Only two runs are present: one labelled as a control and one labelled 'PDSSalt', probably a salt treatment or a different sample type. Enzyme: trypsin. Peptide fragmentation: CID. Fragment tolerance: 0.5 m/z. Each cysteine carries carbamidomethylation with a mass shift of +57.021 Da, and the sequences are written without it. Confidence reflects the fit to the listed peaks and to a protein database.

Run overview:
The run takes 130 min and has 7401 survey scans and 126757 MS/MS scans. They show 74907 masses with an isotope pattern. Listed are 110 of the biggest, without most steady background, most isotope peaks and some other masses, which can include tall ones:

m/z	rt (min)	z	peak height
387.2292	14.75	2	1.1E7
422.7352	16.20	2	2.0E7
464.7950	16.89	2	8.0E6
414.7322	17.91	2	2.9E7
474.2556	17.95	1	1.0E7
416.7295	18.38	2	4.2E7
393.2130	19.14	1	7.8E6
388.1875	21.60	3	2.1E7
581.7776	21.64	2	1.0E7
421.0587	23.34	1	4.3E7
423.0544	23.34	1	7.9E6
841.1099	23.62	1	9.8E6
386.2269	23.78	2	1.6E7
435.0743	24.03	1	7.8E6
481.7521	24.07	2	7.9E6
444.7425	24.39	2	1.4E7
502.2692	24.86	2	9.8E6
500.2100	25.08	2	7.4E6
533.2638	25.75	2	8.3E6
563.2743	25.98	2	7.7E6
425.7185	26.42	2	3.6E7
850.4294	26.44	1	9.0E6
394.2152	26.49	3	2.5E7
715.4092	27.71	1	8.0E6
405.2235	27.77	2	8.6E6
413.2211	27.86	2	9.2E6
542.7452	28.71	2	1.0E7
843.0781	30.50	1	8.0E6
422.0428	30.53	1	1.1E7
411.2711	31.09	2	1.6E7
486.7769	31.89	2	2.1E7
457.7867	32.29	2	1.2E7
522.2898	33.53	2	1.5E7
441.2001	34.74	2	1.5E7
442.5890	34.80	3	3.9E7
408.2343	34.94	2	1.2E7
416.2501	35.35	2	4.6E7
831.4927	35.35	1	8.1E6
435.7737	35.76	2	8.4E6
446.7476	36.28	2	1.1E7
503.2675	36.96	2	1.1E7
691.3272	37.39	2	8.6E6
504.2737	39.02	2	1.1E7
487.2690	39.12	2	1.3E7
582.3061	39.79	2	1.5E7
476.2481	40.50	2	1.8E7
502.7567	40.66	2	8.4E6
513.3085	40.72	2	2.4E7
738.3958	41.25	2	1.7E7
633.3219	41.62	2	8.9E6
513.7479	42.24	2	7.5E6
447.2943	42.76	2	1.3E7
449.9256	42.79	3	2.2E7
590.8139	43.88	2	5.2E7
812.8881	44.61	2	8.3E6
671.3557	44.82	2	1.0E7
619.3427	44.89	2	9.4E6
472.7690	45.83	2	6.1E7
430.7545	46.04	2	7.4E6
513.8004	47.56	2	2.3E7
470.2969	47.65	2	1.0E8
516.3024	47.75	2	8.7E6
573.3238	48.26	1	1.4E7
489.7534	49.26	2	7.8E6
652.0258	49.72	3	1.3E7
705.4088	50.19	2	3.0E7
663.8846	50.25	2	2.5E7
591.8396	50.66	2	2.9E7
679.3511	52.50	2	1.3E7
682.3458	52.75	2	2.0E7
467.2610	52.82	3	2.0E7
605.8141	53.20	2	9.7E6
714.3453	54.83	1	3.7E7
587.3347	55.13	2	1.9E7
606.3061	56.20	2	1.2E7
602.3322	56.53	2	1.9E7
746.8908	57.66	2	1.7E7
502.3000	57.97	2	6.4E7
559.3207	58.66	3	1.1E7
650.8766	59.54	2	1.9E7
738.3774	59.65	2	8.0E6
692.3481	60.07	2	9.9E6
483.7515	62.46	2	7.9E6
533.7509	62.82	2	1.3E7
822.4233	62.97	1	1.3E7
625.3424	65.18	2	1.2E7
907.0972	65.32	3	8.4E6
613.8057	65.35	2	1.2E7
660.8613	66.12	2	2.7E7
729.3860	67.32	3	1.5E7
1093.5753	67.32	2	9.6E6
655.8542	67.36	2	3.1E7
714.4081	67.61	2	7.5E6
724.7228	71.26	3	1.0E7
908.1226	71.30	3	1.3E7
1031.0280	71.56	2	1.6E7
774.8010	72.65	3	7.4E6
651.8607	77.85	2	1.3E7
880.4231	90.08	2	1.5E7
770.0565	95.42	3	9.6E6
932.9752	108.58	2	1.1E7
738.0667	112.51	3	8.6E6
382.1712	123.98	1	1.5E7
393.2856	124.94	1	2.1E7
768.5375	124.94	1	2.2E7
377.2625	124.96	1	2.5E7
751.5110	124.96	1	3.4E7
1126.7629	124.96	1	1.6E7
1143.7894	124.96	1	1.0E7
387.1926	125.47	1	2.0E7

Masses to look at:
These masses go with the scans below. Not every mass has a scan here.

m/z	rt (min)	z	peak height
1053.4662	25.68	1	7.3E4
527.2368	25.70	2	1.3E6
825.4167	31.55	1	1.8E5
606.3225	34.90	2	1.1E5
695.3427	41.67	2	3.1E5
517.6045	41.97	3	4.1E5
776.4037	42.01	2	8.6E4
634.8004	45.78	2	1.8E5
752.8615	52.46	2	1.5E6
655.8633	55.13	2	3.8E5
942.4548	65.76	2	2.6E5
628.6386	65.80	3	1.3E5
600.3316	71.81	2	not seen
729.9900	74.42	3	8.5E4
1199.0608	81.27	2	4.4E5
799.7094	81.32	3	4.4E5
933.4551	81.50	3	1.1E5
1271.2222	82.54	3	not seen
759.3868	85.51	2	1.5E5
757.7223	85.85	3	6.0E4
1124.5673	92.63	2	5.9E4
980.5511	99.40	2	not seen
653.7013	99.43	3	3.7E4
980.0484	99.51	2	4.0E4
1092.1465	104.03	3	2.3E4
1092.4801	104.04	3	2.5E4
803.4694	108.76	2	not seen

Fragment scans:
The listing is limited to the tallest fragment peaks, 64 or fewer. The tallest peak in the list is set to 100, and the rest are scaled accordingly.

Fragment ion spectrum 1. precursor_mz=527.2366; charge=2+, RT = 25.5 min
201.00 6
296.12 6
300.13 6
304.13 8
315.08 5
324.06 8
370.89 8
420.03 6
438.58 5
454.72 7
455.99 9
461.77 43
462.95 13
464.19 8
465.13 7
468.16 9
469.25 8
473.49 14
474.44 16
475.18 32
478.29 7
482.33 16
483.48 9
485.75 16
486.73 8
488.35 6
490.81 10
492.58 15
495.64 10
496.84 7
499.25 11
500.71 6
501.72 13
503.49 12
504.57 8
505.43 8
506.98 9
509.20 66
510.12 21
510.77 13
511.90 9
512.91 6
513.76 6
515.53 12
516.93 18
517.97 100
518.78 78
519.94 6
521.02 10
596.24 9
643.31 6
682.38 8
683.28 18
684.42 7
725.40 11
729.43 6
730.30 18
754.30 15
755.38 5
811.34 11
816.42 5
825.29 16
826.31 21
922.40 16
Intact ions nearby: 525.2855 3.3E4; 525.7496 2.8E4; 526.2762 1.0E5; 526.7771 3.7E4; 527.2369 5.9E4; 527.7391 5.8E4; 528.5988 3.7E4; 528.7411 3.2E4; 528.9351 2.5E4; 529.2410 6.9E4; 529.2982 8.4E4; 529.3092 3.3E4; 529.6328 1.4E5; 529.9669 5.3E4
Peak assignments:
y2 +ER	304.13
y4 +YE	596.24
y5 +S	683.28
y6 +A	754.30
y7 +A	825.29
y8 +P	922.40
y8 2+	461.77
b3 +MPA	300.13
a2	201.00
precursor-H2O 2+	517.97
y5 13C	684.42
y6 13C	755.38
Possible identities:
- MPAASYEER (90%)

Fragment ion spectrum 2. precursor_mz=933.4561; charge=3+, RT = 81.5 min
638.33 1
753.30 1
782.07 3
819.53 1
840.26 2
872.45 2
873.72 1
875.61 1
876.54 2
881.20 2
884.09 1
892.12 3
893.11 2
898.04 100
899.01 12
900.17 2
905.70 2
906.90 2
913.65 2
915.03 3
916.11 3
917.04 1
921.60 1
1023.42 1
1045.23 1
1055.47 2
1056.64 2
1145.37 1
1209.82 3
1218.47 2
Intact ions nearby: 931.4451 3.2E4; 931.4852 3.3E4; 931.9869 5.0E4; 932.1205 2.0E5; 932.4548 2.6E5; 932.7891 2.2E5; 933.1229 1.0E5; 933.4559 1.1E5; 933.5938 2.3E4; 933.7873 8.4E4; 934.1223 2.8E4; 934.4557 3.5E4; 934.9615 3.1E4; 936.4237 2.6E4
Peak assignments:
y10	1055.47
b17 2+	916.11
b23 2+	1209.82
b15-H2O 2+	782.07
b17-H2O 2+	906.90
Possible identities:
- ELAQLLQAQNALESAYSQSDAGEFSK (60%)
- something else (40%)

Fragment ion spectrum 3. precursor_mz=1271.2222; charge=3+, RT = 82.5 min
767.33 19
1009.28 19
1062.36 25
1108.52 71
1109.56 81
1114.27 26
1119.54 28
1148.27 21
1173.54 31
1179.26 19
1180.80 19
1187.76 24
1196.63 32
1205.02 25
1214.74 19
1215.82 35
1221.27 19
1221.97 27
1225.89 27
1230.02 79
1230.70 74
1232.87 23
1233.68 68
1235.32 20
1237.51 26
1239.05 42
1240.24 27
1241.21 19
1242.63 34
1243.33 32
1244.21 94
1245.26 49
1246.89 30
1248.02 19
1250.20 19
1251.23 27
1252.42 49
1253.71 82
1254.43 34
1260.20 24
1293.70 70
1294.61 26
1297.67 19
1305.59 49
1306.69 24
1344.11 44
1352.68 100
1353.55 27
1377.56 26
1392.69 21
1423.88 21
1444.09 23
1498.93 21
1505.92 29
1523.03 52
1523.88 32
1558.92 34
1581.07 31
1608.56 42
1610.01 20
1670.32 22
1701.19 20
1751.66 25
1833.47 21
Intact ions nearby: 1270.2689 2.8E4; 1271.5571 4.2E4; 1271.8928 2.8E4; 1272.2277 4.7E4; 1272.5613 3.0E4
Peak assignments:
y7	767.33
y10 +PMI	1108.52
y12 +NA	1293.70
y13 +V	1392.69
y21 2+	1225.89
y22 2+ +G	1254.43
y27 2+	1505.92
b10	1119.54
b12 +SV	1305.59
b16	1751.66
b22 2+	1260.20
b24 2+ +NA	1352.68
b27 2+ +PMI	1523.03
b28 2+ +A	1558.92
b29 2+ +V	1608.56
b31 2+ +AD	1701.19
b33 2+ +YT	1833.47
b22-H2O 2+	1251.23
y12 13C	1294.61
b12 13C	1306.69
Possible identities:
- RNEVTSDGLFSVGEMECMGCCVNAPMIAVADYTK (90%)

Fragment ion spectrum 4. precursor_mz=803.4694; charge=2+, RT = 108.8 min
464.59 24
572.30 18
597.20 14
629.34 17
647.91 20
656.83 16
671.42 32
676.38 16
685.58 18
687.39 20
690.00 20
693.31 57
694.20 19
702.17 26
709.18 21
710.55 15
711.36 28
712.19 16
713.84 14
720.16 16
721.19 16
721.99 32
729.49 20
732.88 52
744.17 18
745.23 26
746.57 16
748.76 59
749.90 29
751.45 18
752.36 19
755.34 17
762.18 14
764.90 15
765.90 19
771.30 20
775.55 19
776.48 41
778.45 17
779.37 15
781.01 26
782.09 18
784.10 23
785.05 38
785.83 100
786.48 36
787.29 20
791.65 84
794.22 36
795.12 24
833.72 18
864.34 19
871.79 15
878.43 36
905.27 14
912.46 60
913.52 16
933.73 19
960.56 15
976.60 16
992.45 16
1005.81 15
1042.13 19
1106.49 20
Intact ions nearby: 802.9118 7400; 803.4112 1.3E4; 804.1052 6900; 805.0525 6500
Peak assignments:
y5	693.31
b6	671.42
b9 +LAG	912.46
precursor-H2O 2+	794.22
y5 13C	694.20
b9 13C	913.52
Possible identities:
- AFEPILLAGRSRFK via the M+1 peak (40%)
- something else (60%)

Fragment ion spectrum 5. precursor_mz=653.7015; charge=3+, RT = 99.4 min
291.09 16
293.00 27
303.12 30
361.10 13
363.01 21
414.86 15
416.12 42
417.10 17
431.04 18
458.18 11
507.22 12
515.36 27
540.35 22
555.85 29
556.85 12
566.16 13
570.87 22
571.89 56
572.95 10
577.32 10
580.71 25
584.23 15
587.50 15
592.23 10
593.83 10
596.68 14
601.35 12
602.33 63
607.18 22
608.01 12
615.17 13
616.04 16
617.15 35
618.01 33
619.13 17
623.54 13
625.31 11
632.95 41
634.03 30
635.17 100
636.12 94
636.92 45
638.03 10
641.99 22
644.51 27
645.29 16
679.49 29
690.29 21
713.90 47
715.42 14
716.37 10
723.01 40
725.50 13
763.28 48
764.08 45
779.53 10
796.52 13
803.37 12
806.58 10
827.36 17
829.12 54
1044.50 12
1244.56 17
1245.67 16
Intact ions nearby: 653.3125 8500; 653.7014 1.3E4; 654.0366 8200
Peak assignments:
y2 +QR	303.12
y3 +L	416.12
y4 +V	515.36
y5 +S	602.33
y6 +I	715.42
y12 2+	635.17
y15 2+ +VGV	763.28
b7	690.29
b8 +L	803.37
b9 2+ +G	431.04
b11 +AL	1044.50
b12 2+ +E	587.50
b13 +A	1244.56
b14 2+ +I	679.49
b15 2+ +S	723.01
b17 2+ +VL	829.12
y5-H2O	584.23
y14 2+ or b15-H2O 2+	713.90
b13 13C	1245.67
Possible identities:
- YDGVVGVLGALEAISVLQR (99%)

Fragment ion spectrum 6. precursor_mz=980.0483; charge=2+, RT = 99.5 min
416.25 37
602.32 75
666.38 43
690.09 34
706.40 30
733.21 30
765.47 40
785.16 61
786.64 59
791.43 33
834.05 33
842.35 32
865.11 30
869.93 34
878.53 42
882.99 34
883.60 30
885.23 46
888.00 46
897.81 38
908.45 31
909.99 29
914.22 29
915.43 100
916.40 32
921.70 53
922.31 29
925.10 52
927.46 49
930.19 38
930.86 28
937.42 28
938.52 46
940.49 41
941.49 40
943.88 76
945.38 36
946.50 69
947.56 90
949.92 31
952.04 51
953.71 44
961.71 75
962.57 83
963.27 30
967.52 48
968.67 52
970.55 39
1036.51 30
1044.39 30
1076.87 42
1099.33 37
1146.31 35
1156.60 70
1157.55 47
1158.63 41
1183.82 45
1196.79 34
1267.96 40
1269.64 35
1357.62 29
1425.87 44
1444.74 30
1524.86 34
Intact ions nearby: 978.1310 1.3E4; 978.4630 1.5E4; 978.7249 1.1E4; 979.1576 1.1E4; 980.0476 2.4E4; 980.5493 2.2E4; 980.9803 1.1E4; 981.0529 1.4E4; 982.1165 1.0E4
Peak assignments:
y3 +LQR	416.25
y5 +SV	602.32
y7 +AI	786.64
y8 +E	915.43
y11 +GAL	1156.60
y12 +L	1269.64
y14 +GV	1425.87
y15 +V	1524.86
b14	1357.62
b15 +S	1444.74
y8 13C	916.40
y11 13C	1157.55
Possible identities:
- YDGVVGVLGALEAISVLQR (99%)

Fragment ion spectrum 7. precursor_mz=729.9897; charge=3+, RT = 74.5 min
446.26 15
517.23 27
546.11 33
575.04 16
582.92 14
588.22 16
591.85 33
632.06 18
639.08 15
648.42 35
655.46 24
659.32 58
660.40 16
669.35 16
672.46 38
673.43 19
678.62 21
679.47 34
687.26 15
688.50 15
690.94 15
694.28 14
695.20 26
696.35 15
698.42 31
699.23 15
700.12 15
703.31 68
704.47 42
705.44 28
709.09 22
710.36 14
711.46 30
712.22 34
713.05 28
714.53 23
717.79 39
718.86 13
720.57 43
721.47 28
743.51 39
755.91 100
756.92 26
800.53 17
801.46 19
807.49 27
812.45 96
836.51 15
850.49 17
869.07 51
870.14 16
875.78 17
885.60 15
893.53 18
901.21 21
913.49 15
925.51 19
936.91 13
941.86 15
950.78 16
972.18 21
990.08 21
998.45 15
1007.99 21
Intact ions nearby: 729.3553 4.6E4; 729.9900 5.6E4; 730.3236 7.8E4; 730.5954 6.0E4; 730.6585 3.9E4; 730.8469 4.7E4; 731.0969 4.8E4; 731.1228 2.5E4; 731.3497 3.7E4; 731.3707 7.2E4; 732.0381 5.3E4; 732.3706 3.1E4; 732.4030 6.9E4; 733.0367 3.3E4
Peak assignments:
y4	446.26
y5 +A	517.23
y6 +A	588.22
y7 +A	659.32
y9 +AA	801.46
y14 2+	679.47
y15 2+ +Q	743.51
y17 2+ +GA	807.49
y19 2+ +GD	893.53
b6	575.04
b7 +G	632.06
b8 +A	703.31
b14 2+	694.28
b18 2+	836.51
b21 2+ +AEA	972.18
y7 13C	660.40
Possible identities:
- [Acetyl]-MDGGGDGAQGLEEQAAAAAEAAR (99%)

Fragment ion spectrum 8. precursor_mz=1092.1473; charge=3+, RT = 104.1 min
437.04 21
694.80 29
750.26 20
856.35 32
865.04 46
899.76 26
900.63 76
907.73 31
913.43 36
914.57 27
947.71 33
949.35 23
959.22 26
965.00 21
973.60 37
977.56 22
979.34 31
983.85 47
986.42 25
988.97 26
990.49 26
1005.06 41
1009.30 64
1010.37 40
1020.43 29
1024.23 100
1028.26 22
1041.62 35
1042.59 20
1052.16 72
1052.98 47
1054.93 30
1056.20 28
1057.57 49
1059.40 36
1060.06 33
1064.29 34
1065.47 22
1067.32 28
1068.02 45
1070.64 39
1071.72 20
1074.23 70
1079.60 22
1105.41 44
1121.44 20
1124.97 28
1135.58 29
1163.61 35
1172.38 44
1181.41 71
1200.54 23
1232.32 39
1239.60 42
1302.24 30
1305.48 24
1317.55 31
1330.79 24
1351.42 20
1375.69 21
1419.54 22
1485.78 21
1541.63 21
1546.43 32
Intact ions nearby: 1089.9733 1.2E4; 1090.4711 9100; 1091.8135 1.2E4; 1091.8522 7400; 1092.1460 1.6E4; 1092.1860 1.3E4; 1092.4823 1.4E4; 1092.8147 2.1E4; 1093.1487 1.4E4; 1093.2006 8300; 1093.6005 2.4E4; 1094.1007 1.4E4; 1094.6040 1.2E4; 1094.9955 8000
Peak assignments:
y3 +FDR	437.04
y7	913.43
y15 2+	865.04
y16 2+ +A	900.63
y19 2+ +GDF	1060.06
b24 2+	1067.32
b26 2+ +DI	1181.41
b28 2+ +FT	1305.48
b30 2+ +DI	1419.54
y20-H2O 2+	1079.60
b22 2+ or y17-H2O 2+	965.00
Possible identities:
- LASGGGPDGSPDSGGDFAGDNPFGDIFTDIFDR via the M+1 peak (60%)
- something else (40%)

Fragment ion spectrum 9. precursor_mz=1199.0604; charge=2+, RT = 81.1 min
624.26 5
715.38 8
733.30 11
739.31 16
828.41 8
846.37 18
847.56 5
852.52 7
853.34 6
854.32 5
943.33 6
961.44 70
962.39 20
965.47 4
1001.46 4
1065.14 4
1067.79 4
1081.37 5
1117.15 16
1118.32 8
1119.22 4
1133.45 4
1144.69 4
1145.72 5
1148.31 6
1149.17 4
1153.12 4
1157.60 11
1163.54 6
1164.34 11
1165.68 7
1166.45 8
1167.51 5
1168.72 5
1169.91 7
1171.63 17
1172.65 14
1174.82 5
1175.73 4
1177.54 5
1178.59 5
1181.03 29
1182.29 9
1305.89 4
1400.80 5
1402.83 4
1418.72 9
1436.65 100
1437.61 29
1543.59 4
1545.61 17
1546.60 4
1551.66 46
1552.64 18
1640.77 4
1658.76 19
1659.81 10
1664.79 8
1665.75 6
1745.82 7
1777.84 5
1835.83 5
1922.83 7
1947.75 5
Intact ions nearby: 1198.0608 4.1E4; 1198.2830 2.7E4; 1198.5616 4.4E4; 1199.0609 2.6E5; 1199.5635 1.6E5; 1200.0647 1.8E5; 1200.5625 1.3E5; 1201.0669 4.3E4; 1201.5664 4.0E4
Peak assignments:
y7	739.31
y8 +I	852.52
y9 +I	965.47
y14	1436.65
y15 +D	1551.66
y16 +L	1664.79
y17 +I	1777.84
b6	733.30
b7 +L	846.37
b8 +D	961.44
b14	1545.61
b15 +I	1658.76
b16 +S	1745.82
b18 +TT	1947.75
y14-H2O	1418.72
b6-H2O	715.38
b7-H2O	828.41
b8-H2O	943.33
b15-H2O	1640.77
b7 13C	847.56
b8 13C	962.39
y14 13C	1437.61
b14 13C	1546.60
y15 13C	1552.64
b15 13C	1659.81
y16 13C	1665.75
Possible identities:
- VCCLSILDPGDSDIISTTTTTQ (90%)

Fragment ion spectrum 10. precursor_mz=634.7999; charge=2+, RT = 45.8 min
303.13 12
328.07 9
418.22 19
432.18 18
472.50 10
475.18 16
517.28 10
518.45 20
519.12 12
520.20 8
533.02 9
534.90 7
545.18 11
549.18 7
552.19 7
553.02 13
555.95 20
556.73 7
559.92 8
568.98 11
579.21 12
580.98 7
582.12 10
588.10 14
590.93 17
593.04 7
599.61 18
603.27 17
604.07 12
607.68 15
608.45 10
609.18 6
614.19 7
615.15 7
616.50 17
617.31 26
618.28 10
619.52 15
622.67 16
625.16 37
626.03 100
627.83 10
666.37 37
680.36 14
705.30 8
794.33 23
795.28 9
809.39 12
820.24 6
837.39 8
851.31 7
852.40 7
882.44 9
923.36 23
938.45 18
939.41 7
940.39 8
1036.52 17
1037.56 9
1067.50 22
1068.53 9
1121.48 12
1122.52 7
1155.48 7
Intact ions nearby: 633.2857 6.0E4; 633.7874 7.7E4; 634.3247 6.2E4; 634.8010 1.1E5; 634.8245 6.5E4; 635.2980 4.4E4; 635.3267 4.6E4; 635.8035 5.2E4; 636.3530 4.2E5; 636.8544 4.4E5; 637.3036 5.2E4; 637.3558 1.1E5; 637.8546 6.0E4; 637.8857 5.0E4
Peak assignments:
y2 +QR	303.13
y3 +E	432.18
y4 +F	579.21
y5 +S	666.37
y6 +Q	794.33
y7 +E	923.36
y8 +L	1036.52
b4	475.18
b5 +Q	603.27
b7 +SF	837.39
b3-H2O	328.07
b7-NH3	820.24
a7	809.39
precursor-H2O 2+	626.03
y6 13C	795.28
y8 13C	1037.56
Possible identities:
- MTLEQSFEQR (99%)

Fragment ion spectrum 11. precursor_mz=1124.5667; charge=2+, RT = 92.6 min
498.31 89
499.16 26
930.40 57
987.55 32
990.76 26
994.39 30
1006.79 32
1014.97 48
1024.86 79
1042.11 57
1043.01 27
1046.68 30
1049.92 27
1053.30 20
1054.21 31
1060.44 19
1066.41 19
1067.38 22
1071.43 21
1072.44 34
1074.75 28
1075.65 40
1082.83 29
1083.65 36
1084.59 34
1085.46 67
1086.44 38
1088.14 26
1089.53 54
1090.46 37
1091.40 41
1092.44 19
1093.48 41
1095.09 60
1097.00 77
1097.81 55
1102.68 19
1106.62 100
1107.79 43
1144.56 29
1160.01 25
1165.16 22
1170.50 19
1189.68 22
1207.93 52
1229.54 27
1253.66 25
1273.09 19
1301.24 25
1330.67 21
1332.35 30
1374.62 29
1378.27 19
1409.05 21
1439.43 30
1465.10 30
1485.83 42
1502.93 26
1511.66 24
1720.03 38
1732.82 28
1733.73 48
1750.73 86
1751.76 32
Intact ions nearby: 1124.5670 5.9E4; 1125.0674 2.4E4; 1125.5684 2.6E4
Peak assignments:
y4	498.31
y8	930.40
y9 +Y	1093.48
y12 +DYN	1485.83
y14 +SF	1720.03
y17 2+ +LSQ	1024.86
b15	1750.73
y10-H2O	1189.68
b15-H2O	1732.82
y4 13C	499.16
b15 13C	1751.76
Possible identities:
- SILSQSFDYNYGDFIPILR (90%)

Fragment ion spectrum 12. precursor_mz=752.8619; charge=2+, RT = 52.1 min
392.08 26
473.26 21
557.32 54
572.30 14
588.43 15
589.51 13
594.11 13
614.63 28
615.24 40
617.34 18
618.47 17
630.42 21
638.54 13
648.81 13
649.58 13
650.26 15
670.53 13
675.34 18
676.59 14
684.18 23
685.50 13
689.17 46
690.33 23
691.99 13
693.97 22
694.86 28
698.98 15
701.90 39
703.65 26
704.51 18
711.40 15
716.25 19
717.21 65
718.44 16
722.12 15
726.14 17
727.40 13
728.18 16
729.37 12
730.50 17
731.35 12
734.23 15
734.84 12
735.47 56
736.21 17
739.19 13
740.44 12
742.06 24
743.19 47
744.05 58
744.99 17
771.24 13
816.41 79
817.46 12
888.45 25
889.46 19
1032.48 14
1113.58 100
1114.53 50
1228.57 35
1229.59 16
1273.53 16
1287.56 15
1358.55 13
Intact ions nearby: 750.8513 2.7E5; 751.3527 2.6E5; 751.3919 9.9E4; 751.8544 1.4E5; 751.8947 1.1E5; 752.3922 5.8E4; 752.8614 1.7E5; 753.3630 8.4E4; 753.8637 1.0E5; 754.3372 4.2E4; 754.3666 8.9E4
Peak assignments:
y6	630.42
y8 +GE	816.41
y9 2+ +E	473.26
y11 +PA	1113.58
y11 2+	557.32
y12 +D	1228.57
y12 2+	615.24
b3 +FED	392.08
b6 +PAE	689.17
b12	1287.56
b13 +A	1358.55
b7-H2O	728.18
precursor-H2O 2+	744.05
b6 13C	690.33
y8 13C	817.46
y11 13C	1114.53
y12 13C	1229.59
Possible identities:
- FEDPAEGEDALIAK (99%)

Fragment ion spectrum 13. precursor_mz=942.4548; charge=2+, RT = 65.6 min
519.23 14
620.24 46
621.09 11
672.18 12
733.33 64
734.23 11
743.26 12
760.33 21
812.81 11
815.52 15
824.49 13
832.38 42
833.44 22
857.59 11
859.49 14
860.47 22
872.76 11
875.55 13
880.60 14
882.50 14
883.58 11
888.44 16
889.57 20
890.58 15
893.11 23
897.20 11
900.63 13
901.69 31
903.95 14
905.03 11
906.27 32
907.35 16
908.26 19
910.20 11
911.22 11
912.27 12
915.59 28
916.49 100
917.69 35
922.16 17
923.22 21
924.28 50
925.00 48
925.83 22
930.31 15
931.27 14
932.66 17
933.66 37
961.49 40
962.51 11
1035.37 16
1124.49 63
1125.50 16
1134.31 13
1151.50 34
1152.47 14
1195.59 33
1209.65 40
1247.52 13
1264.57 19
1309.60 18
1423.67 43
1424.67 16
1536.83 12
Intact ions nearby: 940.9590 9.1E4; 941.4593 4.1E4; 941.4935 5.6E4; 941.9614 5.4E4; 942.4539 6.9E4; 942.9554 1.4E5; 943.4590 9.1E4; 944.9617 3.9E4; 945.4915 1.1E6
Peak assignments:
y4	519.23
y5 +T	620.24
y6 +L	733.33
y7 +V	832.38
y8 +E	961.49
y9 +Y	1124.49
y10 +A	1195.59
y11 +N	1309.60
y12 +N	1423.67
y13 +I	1536.83
b7	760.33
b10 +YEV	1151.50
b11 +L	1264.57
b6-NH3	672.18
b7-NH3	743.26
b9-NH3	1035.37
b11-NH3	1247.52
precursor-H2O 2+	933.66
y5 13C	621.09
y6 13C	734.23
y7 13C	833.44
y8 13C	962.51
y9 13C	1125.50
b10 13C	1152.47
y12 13C	1424.67
Possible identities:
- FAEINNAYEVLTDQEK (99%)

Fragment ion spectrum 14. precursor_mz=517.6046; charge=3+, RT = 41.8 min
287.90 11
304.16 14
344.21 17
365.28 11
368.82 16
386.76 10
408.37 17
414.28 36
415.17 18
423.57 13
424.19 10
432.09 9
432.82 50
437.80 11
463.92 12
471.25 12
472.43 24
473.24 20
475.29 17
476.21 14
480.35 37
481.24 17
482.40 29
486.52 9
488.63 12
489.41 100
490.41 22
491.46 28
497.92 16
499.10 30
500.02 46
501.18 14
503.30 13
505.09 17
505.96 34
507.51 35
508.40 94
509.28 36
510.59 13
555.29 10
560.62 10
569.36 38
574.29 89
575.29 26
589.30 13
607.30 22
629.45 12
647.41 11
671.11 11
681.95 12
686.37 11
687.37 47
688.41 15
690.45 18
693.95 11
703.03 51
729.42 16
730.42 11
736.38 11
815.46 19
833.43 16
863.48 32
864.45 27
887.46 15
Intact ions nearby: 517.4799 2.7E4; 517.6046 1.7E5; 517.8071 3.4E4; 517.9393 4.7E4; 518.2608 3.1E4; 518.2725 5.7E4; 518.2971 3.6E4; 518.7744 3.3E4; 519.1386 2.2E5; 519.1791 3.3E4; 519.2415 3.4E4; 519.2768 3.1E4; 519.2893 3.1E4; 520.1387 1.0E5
Peak assignments:
y4	414.28
y5 +C	574.29
y6 +L	687.37
y6 2+	344.21
y7 +Q	815.46
y7 2+	408.37
b4	508.40
b5 +V	607.30
b5 2+	304.16
b6 +E	736.38
b6 2+	368.82
b7 2+ +Q	432.82
b8 2+ +L	489.41
b9 2+ +C	569.36
b12 2+ +PGL	703.03
b5-H2O	589.30
b4 13C	509.28
y5 13C	575.29
y6 13C	688.41
Possible identities:
- EHQIVEQLCPGLK (99%)

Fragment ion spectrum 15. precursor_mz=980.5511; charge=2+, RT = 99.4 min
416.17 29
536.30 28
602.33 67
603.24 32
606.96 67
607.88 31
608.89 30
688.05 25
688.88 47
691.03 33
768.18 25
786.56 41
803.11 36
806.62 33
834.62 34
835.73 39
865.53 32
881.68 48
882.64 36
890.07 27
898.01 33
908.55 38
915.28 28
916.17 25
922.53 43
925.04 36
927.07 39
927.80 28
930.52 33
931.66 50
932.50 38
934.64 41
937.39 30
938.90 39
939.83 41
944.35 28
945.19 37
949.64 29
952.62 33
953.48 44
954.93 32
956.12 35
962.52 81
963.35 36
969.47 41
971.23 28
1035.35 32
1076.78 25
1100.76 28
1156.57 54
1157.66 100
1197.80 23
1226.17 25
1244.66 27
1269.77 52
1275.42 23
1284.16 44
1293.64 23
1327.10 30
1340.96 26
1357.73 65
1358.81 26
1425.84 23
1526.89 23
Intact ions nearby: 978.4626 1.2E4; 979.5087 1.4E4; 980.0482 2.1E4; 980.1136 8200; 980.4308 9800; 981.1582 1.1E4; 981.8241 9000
Peak assignments:
y3 +LQR	416.17
y5 +SV	602.33
y7 +AI	786.56
y8 +E	915.28
y11 +GAL	1156.57
y12 +L	1269.77
y14 +GV	1425.84
b10	931.66
b13 +LEA	1244.66
b14 +I	1357.73
precursor-H2O 2+	971.23
y5 13C	603.24
b14 13C	1358.81
Possible identities:
- YDGVVGVLGALEAISVLQR via the M+1 peak (99%)

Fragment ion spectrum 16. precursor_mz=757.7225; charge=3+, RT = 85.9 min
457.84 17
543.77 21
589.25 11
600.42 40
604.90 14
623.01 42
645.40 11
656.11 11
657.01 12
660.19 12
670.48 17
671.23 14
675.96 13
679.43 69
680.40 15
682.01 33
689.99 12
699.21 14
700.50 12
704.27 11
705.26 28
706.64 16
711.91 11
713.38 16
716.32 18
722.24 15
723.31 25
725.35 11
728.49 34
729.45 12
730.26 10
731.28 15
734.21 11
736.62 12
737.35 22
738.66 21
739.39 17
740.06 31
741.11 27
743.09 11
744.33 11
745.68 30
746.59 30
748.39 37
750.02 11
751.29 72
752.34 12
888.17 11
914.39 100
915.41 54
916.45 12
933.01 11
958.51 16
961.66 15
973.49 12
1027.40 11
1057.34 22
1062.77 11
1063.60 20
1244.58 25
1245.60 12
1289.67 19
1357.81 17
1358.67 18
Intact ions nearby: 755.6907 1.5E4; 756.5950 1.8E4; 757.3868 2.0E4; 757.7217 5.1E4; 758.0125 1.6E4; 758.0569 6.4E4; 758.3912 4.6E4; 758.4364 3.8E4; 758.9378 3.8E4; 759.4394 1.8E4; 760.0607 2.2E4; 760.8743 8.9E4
Peak assignments:
y6	751.29
y7 +Y	914.39
y7 2+	457.84
y8 +L	1027.40
y11 2+ +LGL	656.11
y18 2+	1057.34
b7	713.38
b12	1244.58
b12 2+	623.01
b13 +L	1357.81
b13 2+	679.43
b13-H2O 2+	670.48
y6 13C	752.34
y7 13C	915.41
b12 13C	1245.60
b13 13C	1358.67
Possible identities:
- SAPTLNETFLGLLYPTENYK (90%)

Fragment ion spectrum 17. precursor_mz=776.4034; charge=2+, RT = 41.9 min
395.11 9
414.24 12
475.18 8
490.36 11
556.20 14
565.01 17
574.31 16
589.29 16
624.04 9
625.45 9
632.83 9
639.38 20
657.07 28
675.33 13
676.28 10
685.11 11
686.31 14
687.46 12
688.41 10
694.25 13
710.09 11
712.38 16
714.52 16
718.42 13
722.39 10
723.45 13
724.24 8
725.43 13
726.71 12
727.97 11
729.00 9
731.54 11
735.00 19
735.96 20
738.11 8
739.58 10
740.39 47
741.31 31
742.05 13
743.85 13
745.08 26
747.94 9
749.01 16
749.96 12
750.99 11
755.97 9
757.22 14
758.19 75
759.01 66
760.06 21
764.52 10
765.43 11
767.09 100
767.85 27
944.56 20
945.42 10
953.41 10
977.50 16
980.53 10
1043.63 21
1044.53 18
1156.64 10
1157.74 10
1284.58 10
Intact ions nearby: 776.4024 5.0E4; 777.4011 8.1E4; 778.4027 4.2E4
Peak assignments:
y4	414.24
y5 +C	574.31
y8 +EQL	944.56
y9 +V	1043.63
y10 +I	1156.64
y11 +Q	1284.58
b3 +EHQ	395.11
b8	977.50
b4-H2O	490.36
b5-H2O	589.29
b6-H2O	718.42
precursor-H2O 2+	767.09
y8 13C	945.42
Possible identities:
- EHQIVEQLCPGLK via the M+1 peak (99%)

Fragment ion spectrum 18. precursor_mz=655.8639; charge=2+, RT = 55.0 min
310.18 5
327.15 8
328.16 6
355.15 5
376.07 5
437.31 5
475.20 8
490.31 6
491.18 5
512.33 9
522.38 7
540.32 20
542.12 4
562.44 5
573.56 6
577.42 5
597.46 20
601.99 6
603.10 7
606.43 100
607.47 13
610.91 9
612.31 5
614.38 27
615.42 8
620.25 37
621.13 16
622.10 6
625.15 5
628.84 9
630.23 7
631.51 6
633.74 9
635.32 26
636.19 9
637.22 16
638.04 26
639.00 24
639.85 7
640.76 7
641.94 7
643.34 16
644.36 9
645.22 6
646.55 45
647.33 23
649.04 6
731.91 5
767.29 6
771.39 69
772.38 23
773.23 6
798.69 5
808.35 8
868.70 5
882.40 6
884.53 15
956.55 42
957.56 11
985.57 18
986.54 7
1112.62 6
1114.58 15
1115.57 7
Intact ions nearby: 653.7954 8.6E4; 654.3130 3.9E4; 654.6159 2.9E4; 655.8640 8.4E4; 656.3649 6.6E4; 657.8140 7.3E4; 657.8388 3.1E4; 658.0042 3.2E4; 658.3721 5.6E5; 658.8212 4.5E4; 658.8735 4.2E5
Peak assignments:
y7	771.39
y8 +L	884.53
y9 +T	985.57
y10 +E	1114.58
y11 2+ +P	606.43
b5	540.32
b6 +P	637.22
y11-H2O 2+	597.46
b5-H2O	522.38
a5	512.33
precursor-H2O 2+	646.55
y7 13C	772.38
y9 13C	986.54
y10 13C	1115.57
Possible identities:
- VPETLPEEVLGK (99%)

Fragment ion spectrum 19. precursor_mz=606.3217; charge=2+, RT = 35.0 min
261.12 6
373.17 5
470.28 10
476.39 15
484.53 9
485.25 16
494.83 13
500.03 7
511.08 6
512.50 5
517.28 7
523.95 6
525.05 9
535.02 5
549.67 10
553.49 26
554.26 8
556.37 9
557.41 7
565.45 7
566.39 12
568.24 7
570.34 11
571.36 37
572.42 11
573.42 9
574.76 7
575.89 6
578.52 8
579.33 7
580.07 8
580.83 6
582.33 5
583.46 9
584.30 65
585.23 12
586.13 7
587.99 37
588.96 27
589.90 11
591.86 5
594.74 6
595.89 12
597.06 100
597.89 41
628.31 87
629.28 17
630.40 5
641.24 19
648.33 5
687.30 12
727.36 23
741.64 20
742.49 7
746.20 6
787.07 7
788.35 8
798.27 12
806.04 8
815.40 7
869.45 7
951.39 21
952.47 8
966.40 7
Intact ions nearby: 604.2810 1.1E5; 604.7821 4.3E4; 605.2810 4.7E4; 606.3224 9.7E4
Peak assignments:
y5	571.36
y6 +G	628.31
y7 +V	727.36
y8 +A	798.27
y9 +A	869.45
b6	485.25
b7 +V	584.30
b8 +G	641.24
b11 +PDL	966.40
precursor-H2O 2+	597.06
y5 13C	572.42
b7 13C	585.23
y6 13C	629.28
Possible identities:
- AAAEAAVGPDLAR (99%)

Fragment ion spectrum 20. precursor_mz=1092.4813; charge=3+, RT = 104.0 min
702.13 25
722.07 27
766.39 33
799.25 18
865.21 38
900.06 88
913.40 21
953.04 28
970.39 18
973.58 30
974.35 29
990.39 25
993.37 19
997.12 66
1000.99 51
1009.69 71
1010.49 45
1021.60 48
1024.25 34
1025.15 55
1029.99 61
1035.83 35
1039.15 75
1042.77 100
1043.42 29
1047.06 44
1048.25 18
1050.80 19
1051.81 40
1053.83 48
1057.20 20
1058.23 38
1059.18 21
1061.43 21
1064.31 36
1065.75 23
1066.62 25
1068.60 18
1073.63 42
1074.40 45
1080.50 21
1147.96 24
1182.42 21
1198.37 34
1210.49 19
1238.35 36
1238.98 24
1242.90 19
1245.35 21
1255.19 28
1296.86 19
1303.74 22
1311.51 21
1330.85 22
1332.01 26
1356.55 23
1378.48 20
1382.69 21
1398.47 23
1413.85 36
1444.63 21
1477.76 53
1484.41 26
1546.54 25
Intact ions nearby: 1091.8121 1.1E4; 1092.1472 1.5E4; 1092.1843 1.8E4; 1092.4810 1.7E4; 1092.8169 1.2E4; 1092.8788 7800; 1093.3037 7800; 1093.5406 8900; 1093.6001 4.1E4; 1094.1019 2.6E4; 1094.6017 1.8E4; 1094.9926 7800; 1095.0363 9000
Peak assignments:
y6	766.39
y7 +F	913.40
y10 +GDI	1198.37
y12 2+ +PF	722.07
y23 2+	1238.35
y28 2+	1444.63
b10	799.25
b12-H2O	993.37
b13-H2O	1080.50
b24-H2O 2+	1058.23
Possible identities:
- LASGGGPDGSPDSGGDFAGDNPFGDIFTDIFDR via the M+2 peak (90%)

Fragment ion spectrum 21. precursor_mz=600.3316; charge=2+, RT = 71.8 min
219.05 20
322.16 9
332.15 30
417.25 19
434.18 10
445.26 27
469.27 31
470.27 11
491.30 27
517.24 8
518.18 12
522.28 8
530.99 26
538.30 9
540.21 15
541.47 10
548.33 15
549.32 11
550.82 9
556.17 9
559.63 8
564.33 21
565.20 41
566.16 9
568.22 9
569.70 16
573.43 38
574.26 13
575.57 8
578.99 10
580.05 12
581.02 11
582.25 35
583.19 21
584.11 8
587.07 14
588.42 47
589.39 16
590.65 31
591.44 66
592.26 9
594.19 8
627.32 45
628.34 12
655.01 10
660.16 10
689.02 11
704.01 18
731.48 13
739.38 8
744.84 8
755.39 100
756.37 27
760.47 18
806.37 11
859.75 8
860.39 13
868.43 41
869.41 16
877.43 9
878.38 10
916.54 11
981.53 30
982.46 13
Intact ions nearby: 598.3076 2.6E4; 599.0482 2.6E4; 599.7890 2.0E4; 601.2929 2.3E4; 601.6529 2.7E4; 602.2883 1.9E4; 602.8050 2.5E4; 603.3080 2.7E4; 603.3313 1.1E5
Peak assignments:
y2 +FR	322.16
y3 +F	469.27
y4 +A	540.21
y5 +S	627.32
y6 +Q	755.39
y7 +I	868.43
y8 +L	981.53
y8 2+	491.30
b2 +FA	219.05
b3 +L	332.15
b4 +I	445.26
b5 +Q	573.43
b7 +SA	731.48
b8 +F	878.38
y4-H2O	522.28
b8-H2O	860.39
a4	417.25
precursor-H2O 2+	591.44
y3 13C	470.27
b5 13C	574.26
y5 13C	628.34
y6 13C	756.37
y7 13C	869.41
y8 13C	982.46
Possible identities:
- FALIQSAFFR (99%)

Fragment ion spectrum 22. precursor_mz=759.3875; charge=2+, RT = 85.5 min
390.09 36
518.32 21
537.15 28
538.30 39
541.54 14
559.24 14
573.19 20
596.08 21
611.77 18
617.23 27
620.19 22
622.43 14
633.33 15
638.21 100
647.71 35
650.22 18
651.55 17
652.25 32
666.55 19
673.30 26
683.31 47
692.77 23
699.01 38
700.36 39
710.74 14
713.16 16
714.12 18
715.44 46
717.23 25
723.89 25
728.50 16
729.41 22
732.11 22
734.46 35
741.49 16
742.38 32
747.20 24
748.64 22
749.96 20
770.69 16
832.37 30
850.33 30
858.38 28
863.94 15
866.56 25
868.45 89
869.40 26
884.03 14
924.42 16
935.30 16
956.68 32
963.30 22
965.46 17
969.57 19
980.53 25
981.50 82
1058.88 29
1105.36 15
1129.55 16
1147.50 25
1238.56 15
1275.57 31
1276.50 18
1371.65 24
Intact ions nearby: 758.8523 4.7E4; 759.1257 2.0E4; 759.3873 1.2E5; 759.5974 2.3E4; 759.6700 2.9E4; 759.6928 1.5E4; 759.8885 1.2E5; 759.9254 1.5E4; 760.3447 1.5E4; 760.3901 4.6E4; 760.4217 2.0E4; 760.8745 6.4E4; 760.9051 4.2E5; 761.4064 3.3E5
Peak assignments:
y4	538.30
y5 +N	652.25
y7 +DT	868.45
y8 +I	981.50
y10 +FF	1275.57
y10 2+	638.21
b3 +LEF	390.09
b4 +F	537.15
b5 +I	650.22
b7 +DT	866.56
b8 +N	980.53
b11 +PFF	1371.65
y7-H2O	850.33
b6-H2O	747.20
a5	622.43
b8-NH3 or y8-H2O	963.30
y7 13C	869.40
y10 13C	1276.50
Possible identities:
- LEFFIDTNPFFK (99%)

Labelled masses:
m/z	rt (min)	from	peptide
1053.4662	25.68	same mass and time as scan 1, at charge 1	MPAASYEER
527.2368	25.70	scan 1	MPAASYEER
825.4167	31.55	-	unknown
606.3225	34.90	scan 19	AAAEAAVGPDLAR
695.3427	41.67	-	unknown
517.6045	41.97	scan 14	EHQIVEQLCPGLK
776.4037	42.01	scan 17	EHQIVEQLCPGLK via the M+1 peak
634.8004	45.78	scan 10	MTLEQSFEQR
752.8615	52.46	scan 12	FEDPAEGEDALIAK
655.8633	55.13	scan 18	VPETLPEEVLGK
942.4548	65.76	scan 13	FAEINNAYEVLTDQEK
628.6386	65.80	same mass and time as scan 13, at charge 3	FAEINNAYEVLTDQEK
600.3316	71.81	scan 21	FALIQSAFFR
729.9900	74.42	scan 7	[Acetyl]-MDGGGDGAQGLEEQAAAAAEAAR
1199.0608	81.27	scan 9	VCCLSILDPGDSDIISTTTTTQ
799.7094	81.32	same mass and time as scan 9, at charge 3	VCCLSILDPGDSDIISTTTTTQ
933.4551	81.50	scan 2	ELAQLLQAQNALESAYSQSDAGEFSK (uncertain)
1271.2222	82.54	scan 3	RNEVTSDGLFSVGEMECMGCCVNAPMIAVADYTK
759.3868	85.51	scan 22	LEFFIDTNPFFK
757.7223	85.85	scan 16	SAPTLNETFLGLLYPTENYK
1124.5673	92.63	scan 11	SILSQSFDYNYGDFIPILR
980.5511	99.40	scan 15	YDGVVGVLGALEAISVLQR via the M+1 peak
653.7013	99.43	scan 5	YDGVVGVLGALEAISVLQR
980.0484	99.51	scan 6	YDGVVGVLGALEAISVLQR
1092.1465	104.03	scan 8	LASGGGPDGSPDSGGDFAGDNPFGDIFTDIFDR via the M+1 peak (uncertain)
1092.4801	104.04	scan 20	LASGGGPDGSPDSGGDFAGDNPFGDIFTDIFDR via the M+2 peak
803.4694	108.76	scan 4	AFEPILLAGRSRFK via the M+1 peak (only a guess)